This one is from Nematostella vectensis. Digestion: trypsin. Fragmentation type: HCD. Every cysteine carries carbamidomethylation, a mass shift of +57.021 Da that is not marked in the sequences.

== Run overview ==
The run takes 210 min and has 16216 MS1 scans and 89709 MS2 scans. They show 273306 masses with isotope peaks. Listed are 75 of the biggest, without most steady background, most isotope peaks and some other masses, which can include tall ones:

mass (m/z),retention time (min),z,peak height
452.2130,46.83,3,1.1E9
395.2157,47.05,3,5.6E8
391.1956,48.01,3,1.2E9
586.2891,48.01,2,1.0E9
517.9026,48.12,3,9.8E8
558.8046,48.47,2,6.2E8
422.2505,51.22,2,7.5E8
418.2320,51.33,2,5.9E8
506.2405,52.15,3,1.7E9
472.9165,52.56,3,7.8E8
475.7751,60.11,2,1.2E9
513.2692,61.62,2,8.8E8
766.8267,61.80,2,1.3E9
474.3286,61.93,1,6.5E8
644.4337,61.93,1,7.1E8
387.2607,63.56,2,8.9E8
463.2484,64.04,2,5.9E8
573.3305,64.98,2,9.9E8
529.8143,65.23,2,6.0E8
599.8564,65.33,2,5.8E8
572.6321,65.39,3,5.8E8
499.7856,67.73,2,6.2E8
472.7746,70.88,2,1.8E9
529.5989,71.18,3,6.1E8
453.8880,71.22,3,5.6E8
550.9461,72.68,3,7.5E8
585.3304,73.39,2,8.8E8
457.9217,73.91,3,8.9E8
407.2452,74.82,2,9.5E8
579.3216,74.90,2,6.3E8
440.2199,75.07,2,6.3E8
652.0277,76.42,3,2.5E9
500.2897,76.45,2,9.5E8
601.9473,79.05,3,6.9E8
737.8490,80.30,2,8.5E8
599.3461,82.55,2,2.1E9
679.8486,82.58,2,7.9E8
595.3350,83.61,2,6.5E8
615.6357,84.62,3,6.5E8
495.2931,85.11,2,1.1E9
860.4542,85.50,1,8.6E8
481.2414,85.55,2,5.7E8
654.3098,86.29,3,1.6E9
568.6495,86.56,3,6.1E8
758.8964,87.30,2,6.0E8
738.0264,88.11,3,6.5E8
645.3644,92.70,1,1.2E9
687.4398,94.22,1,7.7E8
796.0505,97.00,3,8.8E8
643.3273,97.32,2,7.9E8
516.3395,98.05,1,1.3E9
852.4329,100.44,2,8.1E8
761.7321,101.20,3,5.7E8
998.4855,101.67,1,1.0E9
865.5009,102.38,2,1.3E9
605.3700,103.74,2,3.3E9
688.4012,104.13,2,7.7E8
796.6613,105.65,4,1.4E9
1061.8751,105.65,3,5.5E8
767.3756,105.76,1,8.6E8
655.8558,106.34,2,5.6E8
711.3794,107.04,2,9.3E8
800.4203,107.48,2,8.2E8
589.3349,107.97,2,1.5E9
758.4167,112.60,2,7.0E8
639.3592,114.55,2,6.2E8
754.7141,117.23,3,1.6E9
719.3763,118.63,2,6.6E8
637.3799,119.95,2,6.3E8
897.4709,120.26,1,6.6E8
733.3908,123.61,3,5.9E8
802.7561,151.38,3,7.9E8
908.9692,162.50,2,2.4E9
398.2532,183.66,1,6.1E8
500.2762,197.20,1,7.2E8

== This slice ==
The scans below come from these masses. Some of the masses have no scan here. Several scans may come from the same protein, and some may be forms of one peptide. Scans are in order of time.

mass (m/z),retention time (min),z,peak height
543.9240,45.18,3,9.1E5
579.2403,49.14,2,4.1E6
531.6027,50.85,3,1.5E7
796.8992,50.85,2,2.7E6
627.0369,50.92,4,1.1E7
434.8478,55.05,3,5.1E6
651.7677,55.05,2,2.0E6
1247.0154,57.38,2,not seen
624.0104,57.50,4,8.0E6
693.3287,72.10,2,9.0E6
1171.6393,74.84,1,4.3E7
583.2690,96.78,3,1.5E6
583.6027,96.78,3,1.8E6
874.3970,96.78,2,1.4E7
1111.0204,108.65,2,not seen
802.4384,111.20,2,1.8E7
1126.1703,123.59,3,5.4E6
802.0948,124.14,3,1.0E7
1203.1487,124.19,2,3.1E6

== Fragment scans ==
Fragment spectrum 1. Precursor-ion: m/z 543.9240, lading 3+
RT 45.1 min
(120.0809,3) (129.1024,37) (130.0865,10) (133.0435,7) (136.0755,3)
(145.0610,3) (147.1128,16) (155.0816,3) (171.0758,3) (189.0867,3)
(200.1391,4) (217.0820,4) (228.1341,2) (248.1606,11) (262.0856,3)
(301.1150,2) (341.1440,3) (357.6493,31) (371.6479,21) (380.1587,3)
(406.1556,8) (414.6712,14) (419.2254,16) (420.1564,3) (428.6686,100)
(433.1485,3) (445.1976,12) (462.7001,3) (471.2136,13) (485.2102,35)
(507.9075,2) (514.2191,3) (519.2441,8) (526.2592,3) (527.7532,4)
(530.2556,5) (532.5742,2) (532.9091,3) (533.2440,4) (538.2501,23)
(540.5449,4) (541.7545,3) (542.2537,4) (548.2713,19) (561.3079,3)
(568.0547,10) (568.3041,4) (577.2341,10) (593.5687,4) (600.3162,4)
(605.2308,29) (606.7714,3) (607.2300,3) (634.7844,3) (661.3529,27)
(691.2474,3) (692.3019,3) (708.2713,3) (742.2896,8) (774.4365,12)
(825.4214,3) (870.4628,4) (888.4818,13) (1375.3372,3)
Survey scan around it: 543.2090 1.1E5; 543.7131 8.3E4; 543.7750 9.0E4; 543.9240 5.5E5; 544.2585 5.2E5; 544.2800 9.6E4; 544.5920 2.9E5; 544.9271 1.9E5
First choice: RCGACHNLIEGNTK, probability 0.99
Peak labels:
- 129.1024: y1-H2O
- 130.0865: y1-NH3
- 133.0435: immonium C(cam)
- 147.1128: y1
- 200.1391: internal NL-CO
- 228.1341: internal NL
- 248.1606: y2
- 301.1150: internal EGN
- 371.6479: b6(2+)
- 419.2254: y4
- 420.1564: b7-NH3(2+)
- 428.6686: b7(2+)
- 445.1976: b4
- 485.2102: b8(2+)
- 530.2556: y5-H2O
- 533.2440: b9-NH3(2+)
- 538.2501: prec-NH3(3+)
- 541.7545: b9(2+)
- 548.2713: y5
- 577.2341: a5
- 605.2308: b5
- 634.7844: b11(2+)
- 661.3529: y6
- 742.2896: b6
- 774.4365: y7
- 870.4628: y8-H2O
- 888.4818: y8

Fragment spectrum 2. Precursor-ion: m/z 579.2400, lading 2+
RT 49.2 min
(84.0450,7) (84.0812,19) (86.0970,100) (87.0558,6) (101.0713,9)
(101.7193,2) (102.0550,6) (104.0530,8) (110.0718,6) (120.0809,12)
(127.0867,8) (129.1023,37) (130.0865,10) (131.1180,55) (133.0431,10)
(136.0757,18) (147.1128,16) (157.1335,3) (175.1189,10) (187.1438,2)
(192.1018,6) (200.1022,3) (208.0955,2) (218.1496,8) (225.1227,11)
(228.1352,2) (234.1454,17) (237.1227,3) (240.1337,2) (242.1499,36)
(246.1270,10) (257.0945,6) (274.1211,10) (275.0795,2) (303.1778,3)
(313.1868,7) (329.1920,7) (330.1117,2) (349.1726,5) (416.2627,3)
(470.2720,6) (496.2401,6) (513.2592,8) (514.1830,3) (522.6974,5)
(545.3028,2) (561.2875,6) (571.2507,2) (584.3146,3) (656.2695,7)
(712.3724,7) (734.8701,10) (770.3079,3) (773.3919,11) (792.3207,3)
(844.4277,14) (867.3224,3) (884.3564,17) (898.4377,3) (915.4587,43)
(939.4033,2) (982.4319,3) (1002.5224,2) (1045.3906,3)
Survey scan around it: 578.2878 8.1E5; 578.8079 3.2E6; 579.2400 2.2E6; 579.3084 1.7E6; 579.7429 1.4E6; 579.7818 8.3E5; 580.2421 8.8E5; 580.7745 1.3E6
First choice: LCNNCFDSK, probability 0.99
Peak labels:
- 84.0812: immonium K-NH3
- 86.0970: immonium L/I
- 87.0558: immonium N
- 120.0809: immonium F
- 129.1023: y1-H2O
- 130.0865: y1-NH3
- 133.0431: immonium C(cam)
- 147.1128: y1
- 234.1454: y2
- 246.1270: a2
- 274.1211: b2
- 349.1726: y3
- 496.2401: y4
- 514.1830: y8-NH3(2+)
- 522.6974: y8(2+)
- 656.2695: y5
- 770.3079: y6
- 867.3224: y7-NH3
- 884.3564: y7

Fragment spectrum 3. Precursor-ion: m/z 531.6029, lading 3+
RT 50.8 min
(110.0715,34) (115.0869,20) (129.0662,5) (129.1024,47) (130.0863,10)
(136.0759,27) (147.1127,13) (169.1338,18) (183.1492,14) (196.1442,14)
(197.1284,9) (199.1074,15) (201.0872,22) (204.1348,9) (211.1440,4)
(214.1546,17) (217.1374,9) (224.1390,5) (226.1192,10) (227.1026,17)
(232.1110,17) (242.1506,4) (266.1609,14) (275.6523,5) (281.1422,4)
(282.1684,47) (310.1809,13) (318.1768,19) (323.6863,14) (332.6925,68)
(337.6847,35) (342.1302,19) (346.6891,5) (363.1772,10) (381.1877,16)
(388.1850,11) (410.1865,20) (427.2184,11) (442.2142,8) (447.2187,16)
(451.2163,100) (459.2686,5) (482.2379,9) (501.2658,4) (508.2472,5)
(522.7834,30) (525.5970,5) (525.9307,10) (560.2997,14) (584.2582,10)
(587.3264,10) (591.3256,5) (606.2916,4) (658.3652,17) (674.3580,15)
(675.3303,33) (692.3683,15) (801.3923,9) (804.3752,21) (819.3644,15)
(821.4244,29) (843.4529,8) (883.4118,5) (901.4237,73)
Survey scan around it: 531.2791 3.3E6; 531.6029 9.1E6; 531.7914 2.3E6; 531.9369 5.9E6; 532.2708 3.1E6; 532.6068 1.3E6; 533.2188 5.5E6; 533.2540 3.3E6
First choice: HKDPLTPEDIEGNK, probability 0.99
Peak labels:
- 110.0715: immonium H
- 129.1024: y1-H2O
- 130.0863: y1-NH3
- 147.1127: y1
- 183.1492: internal PL-CO
- 199.1074: internal TP
- 211.1440: internal PL
- 227.1026: internal PE
- 266.1609: b2
- 318.1768: y3
- 337.6847: b6-H2O(2+)
- 342.1302: internal PED
- 346.6891: b6(2+)
- 363.1772: b3-H2O
- 381.1877: b3
- 427.2184: internal DPLT
- 442.2142: y8-H2O(2+)
- 447.2187: y4
- 451.2163: y8(2+)
- 508.2472: b9-H2O(2+)
- 525.5970: prec-H2O(3+)
- 525.9307: prec-NH3(3+)
- 560.2997: y5
- 584.2582: internal PEDIE
- 591.3256: b5
- 674.3580: b6-H2O
- 675.3303: y6
- 692.3683: b6
- 804.3752: y7
- 883.4118: y8-H2O
- 901.4237: y8

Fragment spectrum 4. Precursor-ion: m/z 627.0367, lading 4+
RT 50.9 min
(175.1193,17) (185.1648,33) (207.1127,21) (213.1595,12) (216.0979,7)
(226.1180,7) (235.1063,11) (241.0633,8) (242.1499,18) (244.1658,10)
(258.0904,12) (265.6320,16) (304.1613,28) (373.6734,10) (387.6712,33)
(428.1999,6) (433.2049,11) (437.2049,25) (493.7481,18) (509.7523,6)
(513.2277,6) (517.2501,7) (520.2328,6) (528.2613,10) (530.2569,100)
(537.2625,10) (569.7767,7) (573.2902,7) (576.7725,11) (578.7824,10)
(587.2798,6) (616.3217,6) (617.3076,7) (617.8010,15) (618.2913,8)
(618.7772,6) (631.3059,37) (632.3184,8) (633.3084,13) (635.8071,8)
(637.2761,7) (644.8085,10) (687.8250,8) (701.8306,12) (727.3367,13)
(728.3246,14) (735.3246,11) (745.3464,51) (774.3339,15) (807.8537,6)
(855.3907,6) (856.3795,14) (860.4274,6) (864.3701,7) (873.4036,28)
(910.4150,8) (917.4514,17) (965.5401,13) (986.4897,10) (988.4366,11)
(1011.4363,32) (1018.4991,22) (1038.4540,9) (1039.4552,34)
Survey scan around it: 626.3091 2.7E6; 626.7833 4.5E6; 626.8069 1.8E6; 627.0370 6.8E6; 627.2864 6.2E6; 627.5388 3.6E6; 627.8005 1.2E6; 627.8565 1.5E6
First choice: CPHELHVLSTNNNDQNTPEER selected as M+1, probability 0.98
Peak labels:
- 175.1193: y1
- 185.1648: internal VL-CO
- 213.1595: internal VL
- 216.0979: internal TN
- 258.0904: b2
- 265.6320: y4(2+)
- 304.1613: y2
- 387.6712: b6(2+)
- 428.1999: b7-H2O(2+)
- 433.2049: y3
- 437.2049: b7(2+)
- 493.7481: b8(2+)
- 513.2277: y4-NH3
- 517.2501: internal HELH
- 528.2613: b9-H2O(2+)
- 530.2569: y4
- 537.2625: b9(2+)
- 578.7824: b10-H2O(2+)
- 631.3059: y5
- 635.8071: b11-H2O(2+)
- 637.2761: b5
- 644.8085: b11(2+)
- 701.8306: b12(2+)
- 727.3367: y6-H2O
- 728.3246: y6-NH3
- 745.3464: y6
- 774.3339: b6
- 807.8537: b14-NH3(2+)
- 855.3907: b7-H2O
- 856.3795: y7-NH3
- 873.4036: b7
- 986.4897: b8
- 988.4366: y8

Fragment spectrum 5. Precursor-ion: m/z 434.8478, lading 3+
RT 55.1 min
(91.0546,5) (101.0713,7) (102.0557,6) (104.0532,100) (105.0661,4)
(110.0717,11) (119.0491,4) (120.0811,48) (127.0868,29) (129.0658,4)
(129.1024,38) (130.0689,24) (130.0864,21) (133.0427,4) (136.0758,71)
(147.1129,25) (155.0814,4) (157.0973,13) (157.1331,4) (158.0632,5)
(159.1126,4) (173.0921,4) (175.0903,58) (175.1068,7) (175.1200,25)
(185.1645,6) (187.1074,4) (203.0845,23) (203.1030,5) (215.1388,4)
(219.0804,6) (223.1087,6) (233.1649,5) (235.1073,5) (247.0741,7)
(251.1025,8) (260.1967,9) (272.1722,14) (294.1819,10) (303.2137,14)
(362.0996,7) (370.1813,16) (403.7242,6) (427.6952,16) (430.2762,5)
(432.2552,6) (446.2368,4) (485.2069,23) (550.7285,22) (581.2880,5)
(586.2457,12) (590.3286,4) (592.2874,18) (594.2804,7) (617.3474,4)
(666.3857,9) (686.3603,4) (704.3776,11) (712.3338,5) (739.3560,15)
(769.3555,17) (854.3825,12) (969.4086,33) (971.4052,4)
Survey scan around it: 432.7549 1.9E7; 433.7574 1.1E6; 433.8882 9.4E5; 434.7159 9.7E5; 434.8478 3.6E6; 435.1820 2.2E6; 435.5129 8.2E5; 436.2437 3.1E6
First choice: MAMDDFCEKR, probability 0.99
Peak labels:
- 102.0557: immonium E
- 104.0532: immonium M
- 120.0811: immonium F
- 133.0427: immonium C(cam)
- 175.0903: a2
- 175.1200: y1
- 203.0845: b2
- 219.0804: internal MD-CO
- 247.0741: internal MD
- 303.2137: y2
- 362.0996: internal MDD
- 370.1813: y5(2+)
- 427.6952: y6(2+)
- 432.2552: y3
- 485.2069: y7(2+)
- 550.7285: y8(2+)
- 586.2457: y9(2+)
- 592.2874: y4
- 739.3560: y5
- 854.3825: y6
- 969.4086: y7

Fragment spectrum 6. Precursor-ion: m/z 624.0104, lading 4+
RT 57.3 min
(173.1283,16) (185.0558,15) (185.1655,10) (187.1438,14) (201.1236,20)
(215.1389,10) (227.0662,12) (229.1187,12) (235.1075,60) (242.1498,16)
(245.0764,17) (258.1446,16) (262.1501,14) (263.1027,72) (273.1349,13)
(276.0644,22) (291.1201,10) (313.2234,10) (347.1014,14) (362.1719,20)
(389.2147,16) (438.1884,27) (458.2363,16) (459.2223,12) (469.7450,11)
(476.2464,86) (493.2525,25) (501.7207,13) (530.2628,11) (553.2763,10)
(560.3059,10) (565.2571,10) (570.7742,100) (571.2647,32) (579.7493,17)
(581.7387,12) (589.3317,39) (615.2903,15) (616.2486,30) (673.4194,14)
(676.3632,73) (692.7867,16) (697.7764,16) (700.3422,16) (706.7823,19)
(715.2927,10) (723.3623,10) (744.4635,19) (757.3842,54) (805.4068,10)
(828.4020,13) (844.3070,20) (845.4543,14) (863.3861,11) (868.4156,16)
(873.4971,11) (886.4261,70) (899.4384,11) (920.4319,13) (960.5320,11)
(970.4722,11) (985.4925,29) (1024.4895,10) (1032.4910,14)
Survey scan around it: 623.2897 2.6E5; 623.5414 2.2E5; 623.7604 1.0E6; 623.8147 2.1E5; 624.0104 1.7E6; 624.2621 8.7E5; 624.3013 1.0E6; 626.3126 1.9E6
First choice: NWHPGHLCCSYCDESLSNQK selected as M+1, probability 0.99
Peak labels:
- 258.1446: y2-NH3
- 273.1349: a2
- 389.2147: y3
- 438.1884: b3
- 458.2363: y4-H2O
- 459.2223: y4-NH3
- 476.2464: y4
- 501.7207: b8(2+)
- 565.2571: internal PGHLC
- 581.7387: b9(2+)
- 589.3317: y5
- 616.2486: b10-H2O(2+)
- 676.3632: y6
- 697.7764: b11-H2O(2+)
- 706.7823: b11(2+)
- 805.4068: y7
- 844.3070: b13(2+)
- 920.4319: y8

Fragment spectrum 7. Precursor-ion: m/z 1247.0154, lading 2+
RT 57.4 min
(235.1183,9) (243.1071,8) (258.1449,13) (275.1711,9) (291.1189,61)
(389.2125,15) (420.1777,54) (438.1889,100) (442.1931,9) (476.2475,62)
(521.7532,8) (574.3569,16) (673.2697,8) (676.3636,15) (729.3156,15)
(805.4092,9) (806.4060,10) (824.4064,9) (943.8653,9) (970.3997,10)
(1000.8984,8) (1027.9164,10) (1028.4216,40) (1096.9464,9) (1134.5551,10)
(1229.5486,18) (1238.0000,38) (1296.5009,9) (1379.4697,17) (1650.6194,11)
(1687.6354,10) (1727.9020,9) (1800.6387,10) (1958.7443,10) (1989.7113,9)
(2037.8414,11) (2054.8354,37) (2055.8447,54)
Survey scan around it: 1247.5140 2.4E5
First choice: NWHPGHLCCSYCDESLSNQK selected as M+1, probability 0.90
Peak labels:
- 235.1183: internal HP
- 243.1071: internal NQ
- 258.1449: y2-NH3
- 275.1711: y2
- 389.2125: y3
- 420.1777: b3-H2O
- 438.1889: b3
- 476.2475: y4
- 676.3636: y6
- 729.3156: b6
- 805.4092: y7
- 806.4060: y7 iso1
- 824.4064: b7-H2O
- 970.3997: y16-H2O(2+)
- 1027.9164: y17(2+)
- 1028.4216: y17(2+) iso1
- 1238.0000: prec-NH3(2+)
- 1650.6194: y13
- 1687.6354: b13
- 2054.8354: y17
- 2055.8447: y17 iso1

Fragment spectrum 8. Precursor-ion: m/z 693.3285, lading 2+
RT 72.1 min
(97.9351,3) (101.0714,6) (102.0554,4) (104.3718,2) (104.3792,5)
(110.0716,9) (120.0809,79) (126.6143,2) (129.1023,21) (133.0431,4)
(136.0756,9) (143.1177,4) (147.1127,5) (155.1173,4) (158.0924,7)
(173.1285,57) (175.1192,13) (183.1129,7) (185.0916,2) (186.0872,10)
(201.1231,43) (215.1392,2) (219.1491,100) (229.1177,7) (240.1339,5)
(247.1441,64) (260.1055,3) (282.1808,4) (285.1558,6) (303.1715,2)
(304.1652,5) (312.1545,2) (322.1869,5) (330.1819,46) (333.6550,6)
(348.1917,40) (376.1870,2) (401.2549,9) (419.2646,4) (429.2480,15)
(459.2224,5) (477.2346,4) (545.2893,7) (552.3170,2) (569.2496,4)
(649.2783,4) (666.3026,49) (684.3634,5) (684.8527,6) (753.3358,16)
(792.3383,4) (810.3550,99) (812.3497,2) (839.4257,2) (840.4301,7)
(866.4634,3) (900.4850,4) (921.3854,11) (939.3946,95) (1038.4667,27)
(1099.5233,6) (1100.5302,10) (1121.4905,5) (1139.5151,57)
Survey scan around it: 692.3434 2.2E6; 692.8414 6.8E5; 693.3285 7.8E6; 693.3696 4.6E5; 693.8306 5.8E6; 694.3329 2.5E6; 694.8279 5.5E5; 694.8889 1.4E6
First choice: FVTVEGSPSCFR, probability 0.99
Peak labels:
- 102.0554: immonium E
- 120.0809: immonium F
- 133.0431: immonium C(cam)
- 158.0924: y1-NH3
- 173.1285: internal VT-CO
- 175.1192: y1
- 183.1129: internal VT-H2O
- 185.0916: internal SP
- 201.1231: internal VT
- 219.1491: a2
- 229.1177: internal VE
- 247.1441: b2
- 322.1869: y2
- 330.1819: b3-H2O
- 348.1917: b3
- 429.2480: b4-H2O
- 569.2496: y4
- 649.2783: y5-NH3
- 666.3026: y5
- 753.3358: y6
- 792.3383: y7-H2O
- 810.3550: y7
- 921.3854: y8-H2O
- 939.3946: y8
- 1038.4667: y9
- 1139.5151: y10

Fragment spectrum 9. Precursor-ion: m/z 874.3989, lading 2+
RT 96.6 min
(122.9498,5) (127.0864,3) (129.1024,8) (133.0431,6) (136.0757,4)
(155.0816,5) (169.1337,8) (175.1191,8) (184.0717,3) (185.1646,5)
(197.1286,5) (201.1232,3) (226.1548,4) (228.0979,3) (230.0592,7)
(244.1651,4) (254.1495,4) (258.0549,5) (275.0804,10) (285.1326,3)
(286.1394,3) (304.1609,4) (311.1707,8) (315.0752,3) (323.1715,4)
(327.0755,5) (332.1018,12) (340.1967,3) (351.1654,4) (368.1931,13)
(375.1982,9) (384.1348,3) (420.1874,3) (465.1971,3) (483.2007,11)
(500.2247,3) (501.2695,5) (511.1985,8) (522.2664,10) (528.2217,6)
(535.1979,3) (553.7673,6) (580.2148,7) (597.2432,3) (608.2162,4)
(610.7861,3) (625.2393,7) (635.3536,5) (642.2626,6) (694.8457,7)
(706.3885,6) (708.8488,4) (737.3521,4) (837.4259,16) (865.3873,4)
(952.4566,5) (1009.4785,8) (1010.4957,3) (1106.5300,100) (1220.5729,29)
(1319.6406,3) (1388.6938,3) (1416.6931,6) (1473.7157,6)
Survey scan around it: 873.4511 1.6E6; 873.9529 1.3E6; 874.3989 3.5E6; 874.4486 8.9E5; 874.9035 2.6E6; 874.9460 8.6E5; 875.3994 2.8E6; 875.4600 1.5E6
First choice: CNGPVNPGDMALFAER, probability 0.99
Peak labels:
- 127.0864: internal GP-CO
- 133.0431: a1
- 155.0816: internal GP
- 169.1337: internal PV-CO
- 175.1191: y1
- 197.1286: internal PV
- 254.1495: internal GPV
- 258.0549: b2-NH3
- 275.0804: b2
- 304.1609: y2
- 311.1707: internal PVN
- 315.0752: b3-NH3
- 332.1018: b3
- 368.1931: internal NGPV
- 375.1982: y3
- 500.2247: a5
- 511.1985: b5-NH3
- 522.2664: y4
- 528.2217: b5
- 553.7673: y10(2+)
- 610.7861: y11(2+)
- 625.2393: b6-NH3
- 635.3536: y5
- 642.2626: b6
- 706.3885: y6
- 708.8488: y13(2+)
- 837.4259: y7
- 865.3873: prec-H2O(2+)
- 952.4566: y8
- 1009.4785: y9
- 1106.5300: y10
- 1220.5729: y11
- 1319.6406: y12
- 1416.6931: y13
- 1473.7157: y14

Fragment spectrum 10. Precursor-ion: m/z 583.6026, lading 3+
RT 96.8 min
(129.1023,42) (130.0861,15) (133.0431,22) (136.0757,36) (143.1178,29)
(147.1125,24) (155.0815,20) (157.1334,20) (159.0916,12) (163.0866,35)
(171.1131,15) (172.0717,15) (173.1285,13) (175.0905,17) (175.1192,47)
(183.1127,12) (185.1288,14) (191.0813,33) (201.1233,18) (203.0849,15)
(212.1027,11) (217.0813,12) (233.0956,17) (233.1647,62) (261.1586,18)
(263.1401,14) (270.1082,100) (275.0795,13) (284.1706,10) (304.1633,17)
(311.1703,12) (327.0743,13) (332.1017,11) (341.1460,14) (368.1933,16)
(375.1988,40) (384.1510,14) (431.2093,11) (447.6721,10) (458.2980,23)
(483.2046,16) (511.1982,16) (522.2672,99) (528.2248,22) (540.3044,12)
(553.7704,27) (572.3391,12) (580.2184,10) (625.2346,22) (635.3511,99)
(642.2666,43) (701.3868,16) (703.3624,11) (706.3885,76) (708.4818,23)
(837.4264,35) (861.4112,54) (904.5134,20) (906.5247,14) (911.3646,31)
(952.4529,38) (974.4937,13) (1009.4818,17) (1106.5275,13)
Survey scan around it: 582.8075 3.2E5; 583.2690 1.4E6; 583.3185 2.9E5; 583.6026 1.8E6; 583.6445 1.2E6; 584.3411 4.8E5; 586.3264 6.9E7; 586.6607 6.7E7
First choice: CNGPVNPGDMALFAER selected as M+1, probability 0.99
Peak labels:
- 133.0431: a1
- 155.0815: internal GP
- 157.1334: internal AL-CO
- 172.0717: internal NG
- 175.0905: internal MA-CO
- 175.1192: y1
- 185.1288: internal AL
- 203.0849: internal MA
- 212.1027: internal NP
- 233.1647: internal LF-CO
- 261.1586: internal LF
- 270.1082: internal PGD
- 275.0795: b2
- 304.1633: y2
- 311.1703: internal PVN
- 332.1017: b3
- 368.1933: internal NGPV
- 375.1988: y3
- 384.1510: internal NPGD
- 511.1982: b5-NH3
- 522.2672: y4
- 528.2248: b5
- 553.7704: y10(2+)
- 625.2346: b6-NH3
- 635.3511: y5
- 642.2666: b6
- 706.3885: y6
- 837.4264: y7
- 911.3646: b9
- 952.4529: y8
- 1009.4818: y9
- 1106.5275: y10

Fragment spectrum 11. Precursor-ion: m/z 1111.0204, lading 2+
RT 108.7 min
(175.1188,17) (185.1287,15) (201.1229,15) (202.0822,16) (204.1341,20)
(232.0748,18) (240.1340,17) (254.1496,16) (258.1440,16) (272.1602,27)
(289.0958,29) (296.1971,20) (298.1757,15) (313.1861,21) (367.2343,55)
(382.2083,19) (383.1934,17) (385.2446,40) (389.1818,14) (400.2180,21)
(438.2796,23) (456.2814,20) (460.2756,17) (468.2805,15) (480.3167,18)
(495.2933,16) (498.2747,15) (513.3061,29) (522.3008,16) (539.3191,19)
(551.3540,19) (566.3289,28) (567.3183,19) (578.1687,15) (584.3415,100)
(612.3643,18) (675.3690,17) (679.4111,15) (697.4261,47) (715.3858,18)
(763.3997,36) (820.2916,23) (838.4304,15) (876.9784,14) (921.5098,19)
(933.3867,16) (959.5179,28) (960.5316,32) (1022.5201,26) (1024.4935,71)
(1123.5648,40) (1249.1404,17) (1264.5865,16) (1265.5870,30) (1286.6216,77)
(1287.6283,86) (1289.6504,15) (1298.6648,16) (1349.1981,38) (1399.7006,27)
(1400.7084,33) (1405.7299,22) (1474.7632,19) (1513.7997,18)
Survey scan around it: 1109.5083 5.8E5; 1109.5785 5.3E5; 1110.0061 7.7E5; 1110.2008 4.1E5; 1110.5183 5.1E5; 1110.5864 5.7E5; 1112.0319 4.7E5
First choice: CAGCEELIYVGEYSQALEK selected as M+2, probability 0.90
Peak labels:
- 232.0748: b2
- 258.1440: y2-H2O
- 289.0958: b3
- 313.1861: internal QAL
- 400.2180: internal SQAL
- 460.2756: y4
- 578.1687: b5
- 675.3690: y6
- 820.2916: b7
- 838.4304: y7
- 933.3867: b8
- 1024.4935: y9
- 1123.5648: y10
- 1286.6216: y11
- 1287.6283: y11 iso1
- 1399.7006: y12
- 1400.7084: y12 iso1

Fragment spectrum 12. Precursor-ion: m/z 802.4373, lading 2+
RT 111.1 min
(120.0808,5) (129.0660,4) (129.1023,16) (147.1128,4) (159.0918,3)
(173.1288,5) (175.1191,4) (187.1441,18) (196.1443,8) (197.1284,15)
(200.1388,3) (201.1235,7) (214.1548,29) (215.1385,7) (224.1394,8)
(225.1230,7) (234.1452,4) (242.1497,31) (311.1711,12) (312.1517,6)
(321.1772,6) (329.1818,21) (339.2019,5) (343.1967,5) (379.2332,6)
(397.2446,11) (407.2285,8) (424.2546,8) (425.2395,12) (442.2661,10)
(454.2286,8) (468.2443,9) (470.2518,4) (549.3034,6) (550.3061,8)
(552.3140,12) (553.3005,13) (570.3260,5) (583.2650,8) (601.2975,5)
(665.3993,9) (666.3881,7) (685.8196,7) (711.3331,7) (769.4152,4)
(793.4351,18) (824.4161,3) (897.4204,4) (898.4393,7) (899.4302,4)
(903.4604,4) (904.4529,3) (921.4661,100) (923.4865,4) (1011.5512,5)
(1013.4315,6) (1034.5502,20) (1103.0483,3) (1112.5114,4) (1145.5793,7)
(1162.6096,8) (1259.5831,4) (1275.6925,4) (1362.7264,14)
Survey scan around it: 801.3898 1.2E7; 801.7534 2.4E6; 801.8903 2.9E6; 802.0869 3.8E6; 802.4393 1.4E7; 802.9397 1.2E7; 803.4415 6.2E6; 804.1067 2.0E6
First choice: QLSLQIPLQDFSSK, probability 0.99
Peak labels:
- 120.0808: immonium F
- 129.1023: y1-H2O
- 147.1128: y1
- 173.1288: internal LS-CO
- 201.1235: internal LS
- 214.1548: a2
- 224.1394: b2-H2O
- 225.1230: b2-NH3
- 234.1452: y2
- 242.1497: b2
- 311.1711: b3-H2O
- 312.1517: b3-NH3
- 321.1772: y3
- 329.1818: b3
- 339.2019: internal QIP
- 424.2546: b4-H2O
- 425.2395: b4-NH3
- 442.2661: b4
- 454.2286: internal PLQD
- 468.2443: y4
- 552.3140: b5-H2O
- 553.3005: b5-NH3
- 570.3260: b5
- 601.2975: internal PLQDF
- 665.3993: b6-H2O
- 666.3881: b6-NH3
- 711.3331: y6
- 793.4351: prec-H2O(2+)
- 824.4161: y7
- 903.4604: y8-H2O
- 921.4661: y8
- 1034.5502: y9
- 1145.5793: y10-NH3
- 1162.6096: y10
- 1275.6925: y11
- 1362.7264: y12

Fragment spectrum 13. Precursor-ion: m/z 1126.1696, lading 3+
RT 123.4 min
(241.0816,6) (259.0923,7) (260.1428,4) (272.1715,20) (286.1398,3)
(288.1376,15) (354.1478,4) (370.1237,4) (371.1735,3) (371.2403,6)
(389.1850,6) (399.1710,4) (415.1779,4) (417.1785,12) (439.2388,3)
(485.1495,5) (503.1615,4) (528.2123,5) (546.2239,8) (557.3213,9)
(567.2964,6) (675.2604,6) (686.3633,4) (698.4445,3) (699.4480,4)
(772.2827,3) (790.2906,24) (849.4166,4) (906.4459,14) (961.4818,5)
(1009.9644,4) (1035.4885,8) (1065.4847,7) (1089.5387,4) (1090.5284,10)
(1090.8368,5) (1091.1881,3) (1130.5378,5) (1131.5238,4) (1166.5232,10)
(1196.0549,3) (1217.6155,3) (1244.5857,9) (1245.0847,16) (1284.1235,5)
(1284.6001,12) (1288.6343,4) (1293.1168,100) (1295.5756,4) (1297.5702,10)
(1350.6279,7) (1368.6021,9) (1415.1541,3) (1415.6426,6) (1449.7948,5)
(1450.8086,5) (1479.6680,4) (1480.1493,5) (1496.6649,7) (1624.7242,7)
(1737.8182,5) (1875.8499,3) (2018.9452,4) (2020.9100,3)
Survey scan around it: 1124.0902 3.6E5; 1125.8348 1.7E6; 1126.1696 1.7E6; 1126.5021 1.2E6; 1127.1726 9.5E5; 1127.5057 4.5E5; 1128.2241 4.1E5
First choice: MGVEEEDPPMLQGSHLQQAMMEGYEWVPR selected as M+2, probability 0.99
Peak labels:
- 241.0816: internal EE-H2O
- 259.0923: internal EE
- 260.1428: a3
- 272.1715: y2
- 286.1398: internal GVE
- 288.1376: b3
- 371.2403: y3
- 389.1850: a4
- 399.1710: b4-H2O
- 417.1785: b4
- 439.2388: internal PPML
- 503.1615: internal EEED
- 528.2123: b5-H2O
- 546.2239: b5
- 557.3213: y4
- 567.2964: internal PPMLQ
- 675.2604: b6
- 686.3633: y5
- 772.2827: b7-H2O
- 790.2906: b7
- 849.4166: y6
- 906.4459: y7
- 1009.9644: y17(2+)
- 1035.4885: y8
- 1065.4847: y18-NH3(2+)
- 1130.5378: y19(2+)
- 1166.5232: y9
- 1196.0549: y20(2+)
- 1244.5857: y21(2+)
- 1245.0847: y21(2+) iso1
- 1284.6001: y22-NH3(2+)
- 1293.1168: y22(2+)
- 1297.5702: y10
- 1350.6279: y23(2+)
- 1368.6021: y11
- 1415.1541: y24(2+)
- 1479.6680: y25(2+)
- 1496.6649: y12
- 1624.7242: y13
- 1737.8182: y14
- 2018.9452: y17

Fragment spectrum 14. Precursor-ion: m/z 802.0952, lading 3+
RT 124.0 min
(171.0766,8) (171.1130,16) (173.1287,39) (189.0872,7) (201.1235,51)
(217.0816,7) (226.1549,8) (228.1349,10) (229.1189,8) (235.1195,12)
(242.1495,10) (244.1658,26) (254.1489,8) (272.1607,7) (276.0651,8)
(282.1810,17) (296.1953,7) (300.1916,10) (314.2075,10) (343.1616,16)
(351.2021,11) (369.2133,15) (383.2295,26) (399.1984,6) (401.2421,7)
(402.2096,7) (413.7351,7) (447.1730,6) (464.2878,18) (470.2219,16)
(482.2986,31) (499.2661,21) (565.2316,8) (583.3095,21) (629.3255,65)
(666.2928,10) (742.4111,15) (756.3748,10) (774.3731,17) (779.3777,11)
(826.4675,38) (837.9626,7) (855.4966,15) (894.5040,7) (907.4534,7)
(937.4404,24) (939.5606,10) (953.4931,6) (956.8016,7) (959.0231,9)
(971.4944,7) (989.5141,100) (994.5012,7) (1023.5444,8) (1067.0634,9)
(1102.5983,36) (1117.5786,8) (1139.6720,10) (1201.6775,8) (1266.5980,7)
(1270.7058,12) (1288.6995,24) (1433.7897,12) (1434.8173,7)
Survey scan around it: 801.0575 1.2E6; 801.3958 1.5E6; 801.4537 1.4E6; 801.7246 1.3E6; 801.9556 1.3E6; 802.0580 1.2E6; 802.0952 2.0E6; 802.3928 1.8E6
First choice: GLTSEEIQIYMSLLPEDKIPK, probability 0.99
Peak labels:
- 171.1130: b2
- 226.1549: y2-H2O
- 244.1658: y2
- 254.1489: b3-H2O
- 272.1607: b3
- 296.1953: internal SLL-H2O
- 314.2075: internal SLL
- 413.7351: y7(2+)
- 447.1730: internal TSEE
- 470.2219: b5-H2O
- 583.3095: internal PEDKI
- 826.4675: y7
- 837.9626: y14(2+)
- 894.5040: y15(2+)
- 939.5606: y8
- 953.4931: b9-H2O
- 959.0231: y16(2+)
- 971.4944: b9
- 1023.5444: y17(2+)
- 1067.0634: y18(2+)
- 1117.5786: y19(2+)
- 1139.6720: y10
- 1270.7058: y11

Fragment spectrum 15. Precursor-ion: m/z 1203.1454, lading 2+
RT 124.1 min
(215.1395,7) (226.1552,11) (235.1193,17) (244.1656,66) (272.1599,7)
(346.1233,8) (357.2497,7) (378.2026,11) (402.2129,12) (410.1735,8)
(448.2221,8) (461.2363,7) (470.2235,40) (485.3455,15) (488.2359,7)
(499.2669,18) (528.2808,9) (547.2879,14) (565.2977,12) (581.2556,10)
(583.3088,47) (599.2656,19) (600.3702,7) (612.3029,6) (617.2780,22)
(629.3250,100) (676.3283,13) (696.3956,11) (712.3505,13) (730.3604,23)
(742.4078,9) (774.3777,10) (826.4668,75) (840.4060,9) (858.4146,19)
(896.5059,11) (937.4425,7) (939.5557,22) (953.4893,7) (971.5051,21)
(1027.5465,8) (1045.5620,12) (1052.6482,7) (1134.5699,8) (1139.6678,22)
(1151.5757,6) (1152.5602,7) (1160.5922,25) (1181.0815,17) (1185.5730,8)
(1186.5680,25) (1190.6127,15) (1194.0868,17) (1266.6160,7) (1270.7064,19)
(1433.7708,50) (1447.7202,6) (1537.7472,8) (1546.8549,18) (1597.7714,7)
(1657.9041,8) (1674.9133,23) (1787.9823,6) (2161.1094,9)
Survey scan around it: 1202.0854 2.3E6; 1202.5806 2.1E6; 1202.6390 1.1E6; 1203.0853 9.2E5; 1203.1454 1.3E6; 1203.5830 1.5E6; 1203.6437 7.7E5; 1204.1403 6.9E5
First choice: GLTSEEIQIYMSLLPEDKIPK selected as M+1, probability 0.99
Peak labels:
- 215.1395: internal LT
- 226.1552: y2-H2O
- 244.1656: y2
- 272.1599: b3
- 346.1233: internal SEE
- 357.2497: y3
- 470.2235: b5-H2O
- 485.3455: y4
- 488.2359: b5
- 583.3088: internal PEDKI
- 599.2656: b6-H2O
- 600.3702: y5
- 617.2780: b6
- 712.3505: b7-H2O
- 730.3604: b7
- 826.4668: y7
- 840.4060: b8-H2O
- 858.4146: b8
- 939.5557: y8
- 953.4893: b9-H2O
- 971.5051: b9
- 1134.5699: b10
- 1139.6678: y10
- 1270.7064: y11
- 1433.7708: y12
- 1447.7202: b13-H2O
- 1546.8549: y13
- 1674.9133: y14
- 1787.9823: y15
- 2161.1094: b19

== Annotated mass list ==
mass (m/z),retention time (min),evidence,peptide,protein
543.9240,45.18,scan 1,RCGACHNLIEGNTK,Uncharacterized protein (A7RFX6)
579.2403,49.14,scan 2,LCNNCFDSK,Uncharacterized protein (A7RFX6)
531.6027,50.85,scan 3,HKDPLTPEDIEGNK,Uncharacterized protein (A7RFX6)
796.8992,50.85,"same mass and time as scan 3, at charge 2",HKDPLTPEDIEGNK,Uncharacterized protein (A7RFX6)
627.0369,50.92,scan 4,CPHELHVLSTNNNDQNTPEER selected as M+1,Uncharacterized protein (A7RFX6)
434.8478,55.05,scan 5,MAMDDFCEKR,Uncharacterized protein (A7RFX6)
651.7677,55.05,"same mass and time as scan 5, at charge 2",MAMDDFCEKR,Uncharacterized protein (A7RFX6)
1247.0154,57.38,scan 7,NWHPGHLCCSYCDESLSNQK selected as M+1,Uncharacterized protein (A7RFX6)
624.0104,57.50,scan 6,NWHPGHLCCSYCDESLSNQK selected as M+1,Uncharacterized protein (A7RFX6)
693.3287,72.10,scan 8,FVTVEGSPSCFR,Uncharacterized protein (A7RFX6)
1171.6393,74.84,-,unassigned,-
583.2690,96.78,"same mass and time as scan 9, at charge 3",CNGPVNPGDMALFAER,Uncharacterized protein (A7RFX6)
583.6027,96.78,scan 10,CNGPVNPGDMALFAER selected as M+1,Uncharacterized protein (A7RFX6)
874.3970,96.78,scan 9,CNGPVNPGDMALFAER,Uncharacterized protein (A7RFX6)
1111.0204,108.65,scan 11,CAGCEELIYVGEYSQALEK selected as M+2,Uncharacterized protein (A7RFX6)
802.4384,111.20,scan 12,QLSLQIPLQDFSSK,Uncharacterized protein (A7RFX6)
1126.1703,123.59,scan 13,MGVEEEDPPMLQGSHLQQAMMEGYEWVPR selected as M+2,Uncharacterized protein (A7RFX6)
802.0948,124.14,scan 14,GLTSEEIQIYMSLLPEDKIPK,Uncharacterized protein (A7RFX6)
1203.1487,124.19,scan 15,GLTSEEIQIYMSLLPEDKIPK selected as M+1,Uncharacterized protein (A7RFX6)

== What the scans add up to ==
- Scans 1, 2, 3, 4, 5, 6, 7, 8, 9, 10, 11, 12, 13, 14 and 15: 12 peptides of Uncharacterized protein (NEMVEDRAFT_v1g177334, A7RFX6). These scans cover residues 20-33, 58-128, 140-153, 164-173, 196-211, 258-308, 427-435 and 498-511 of its 554 residues.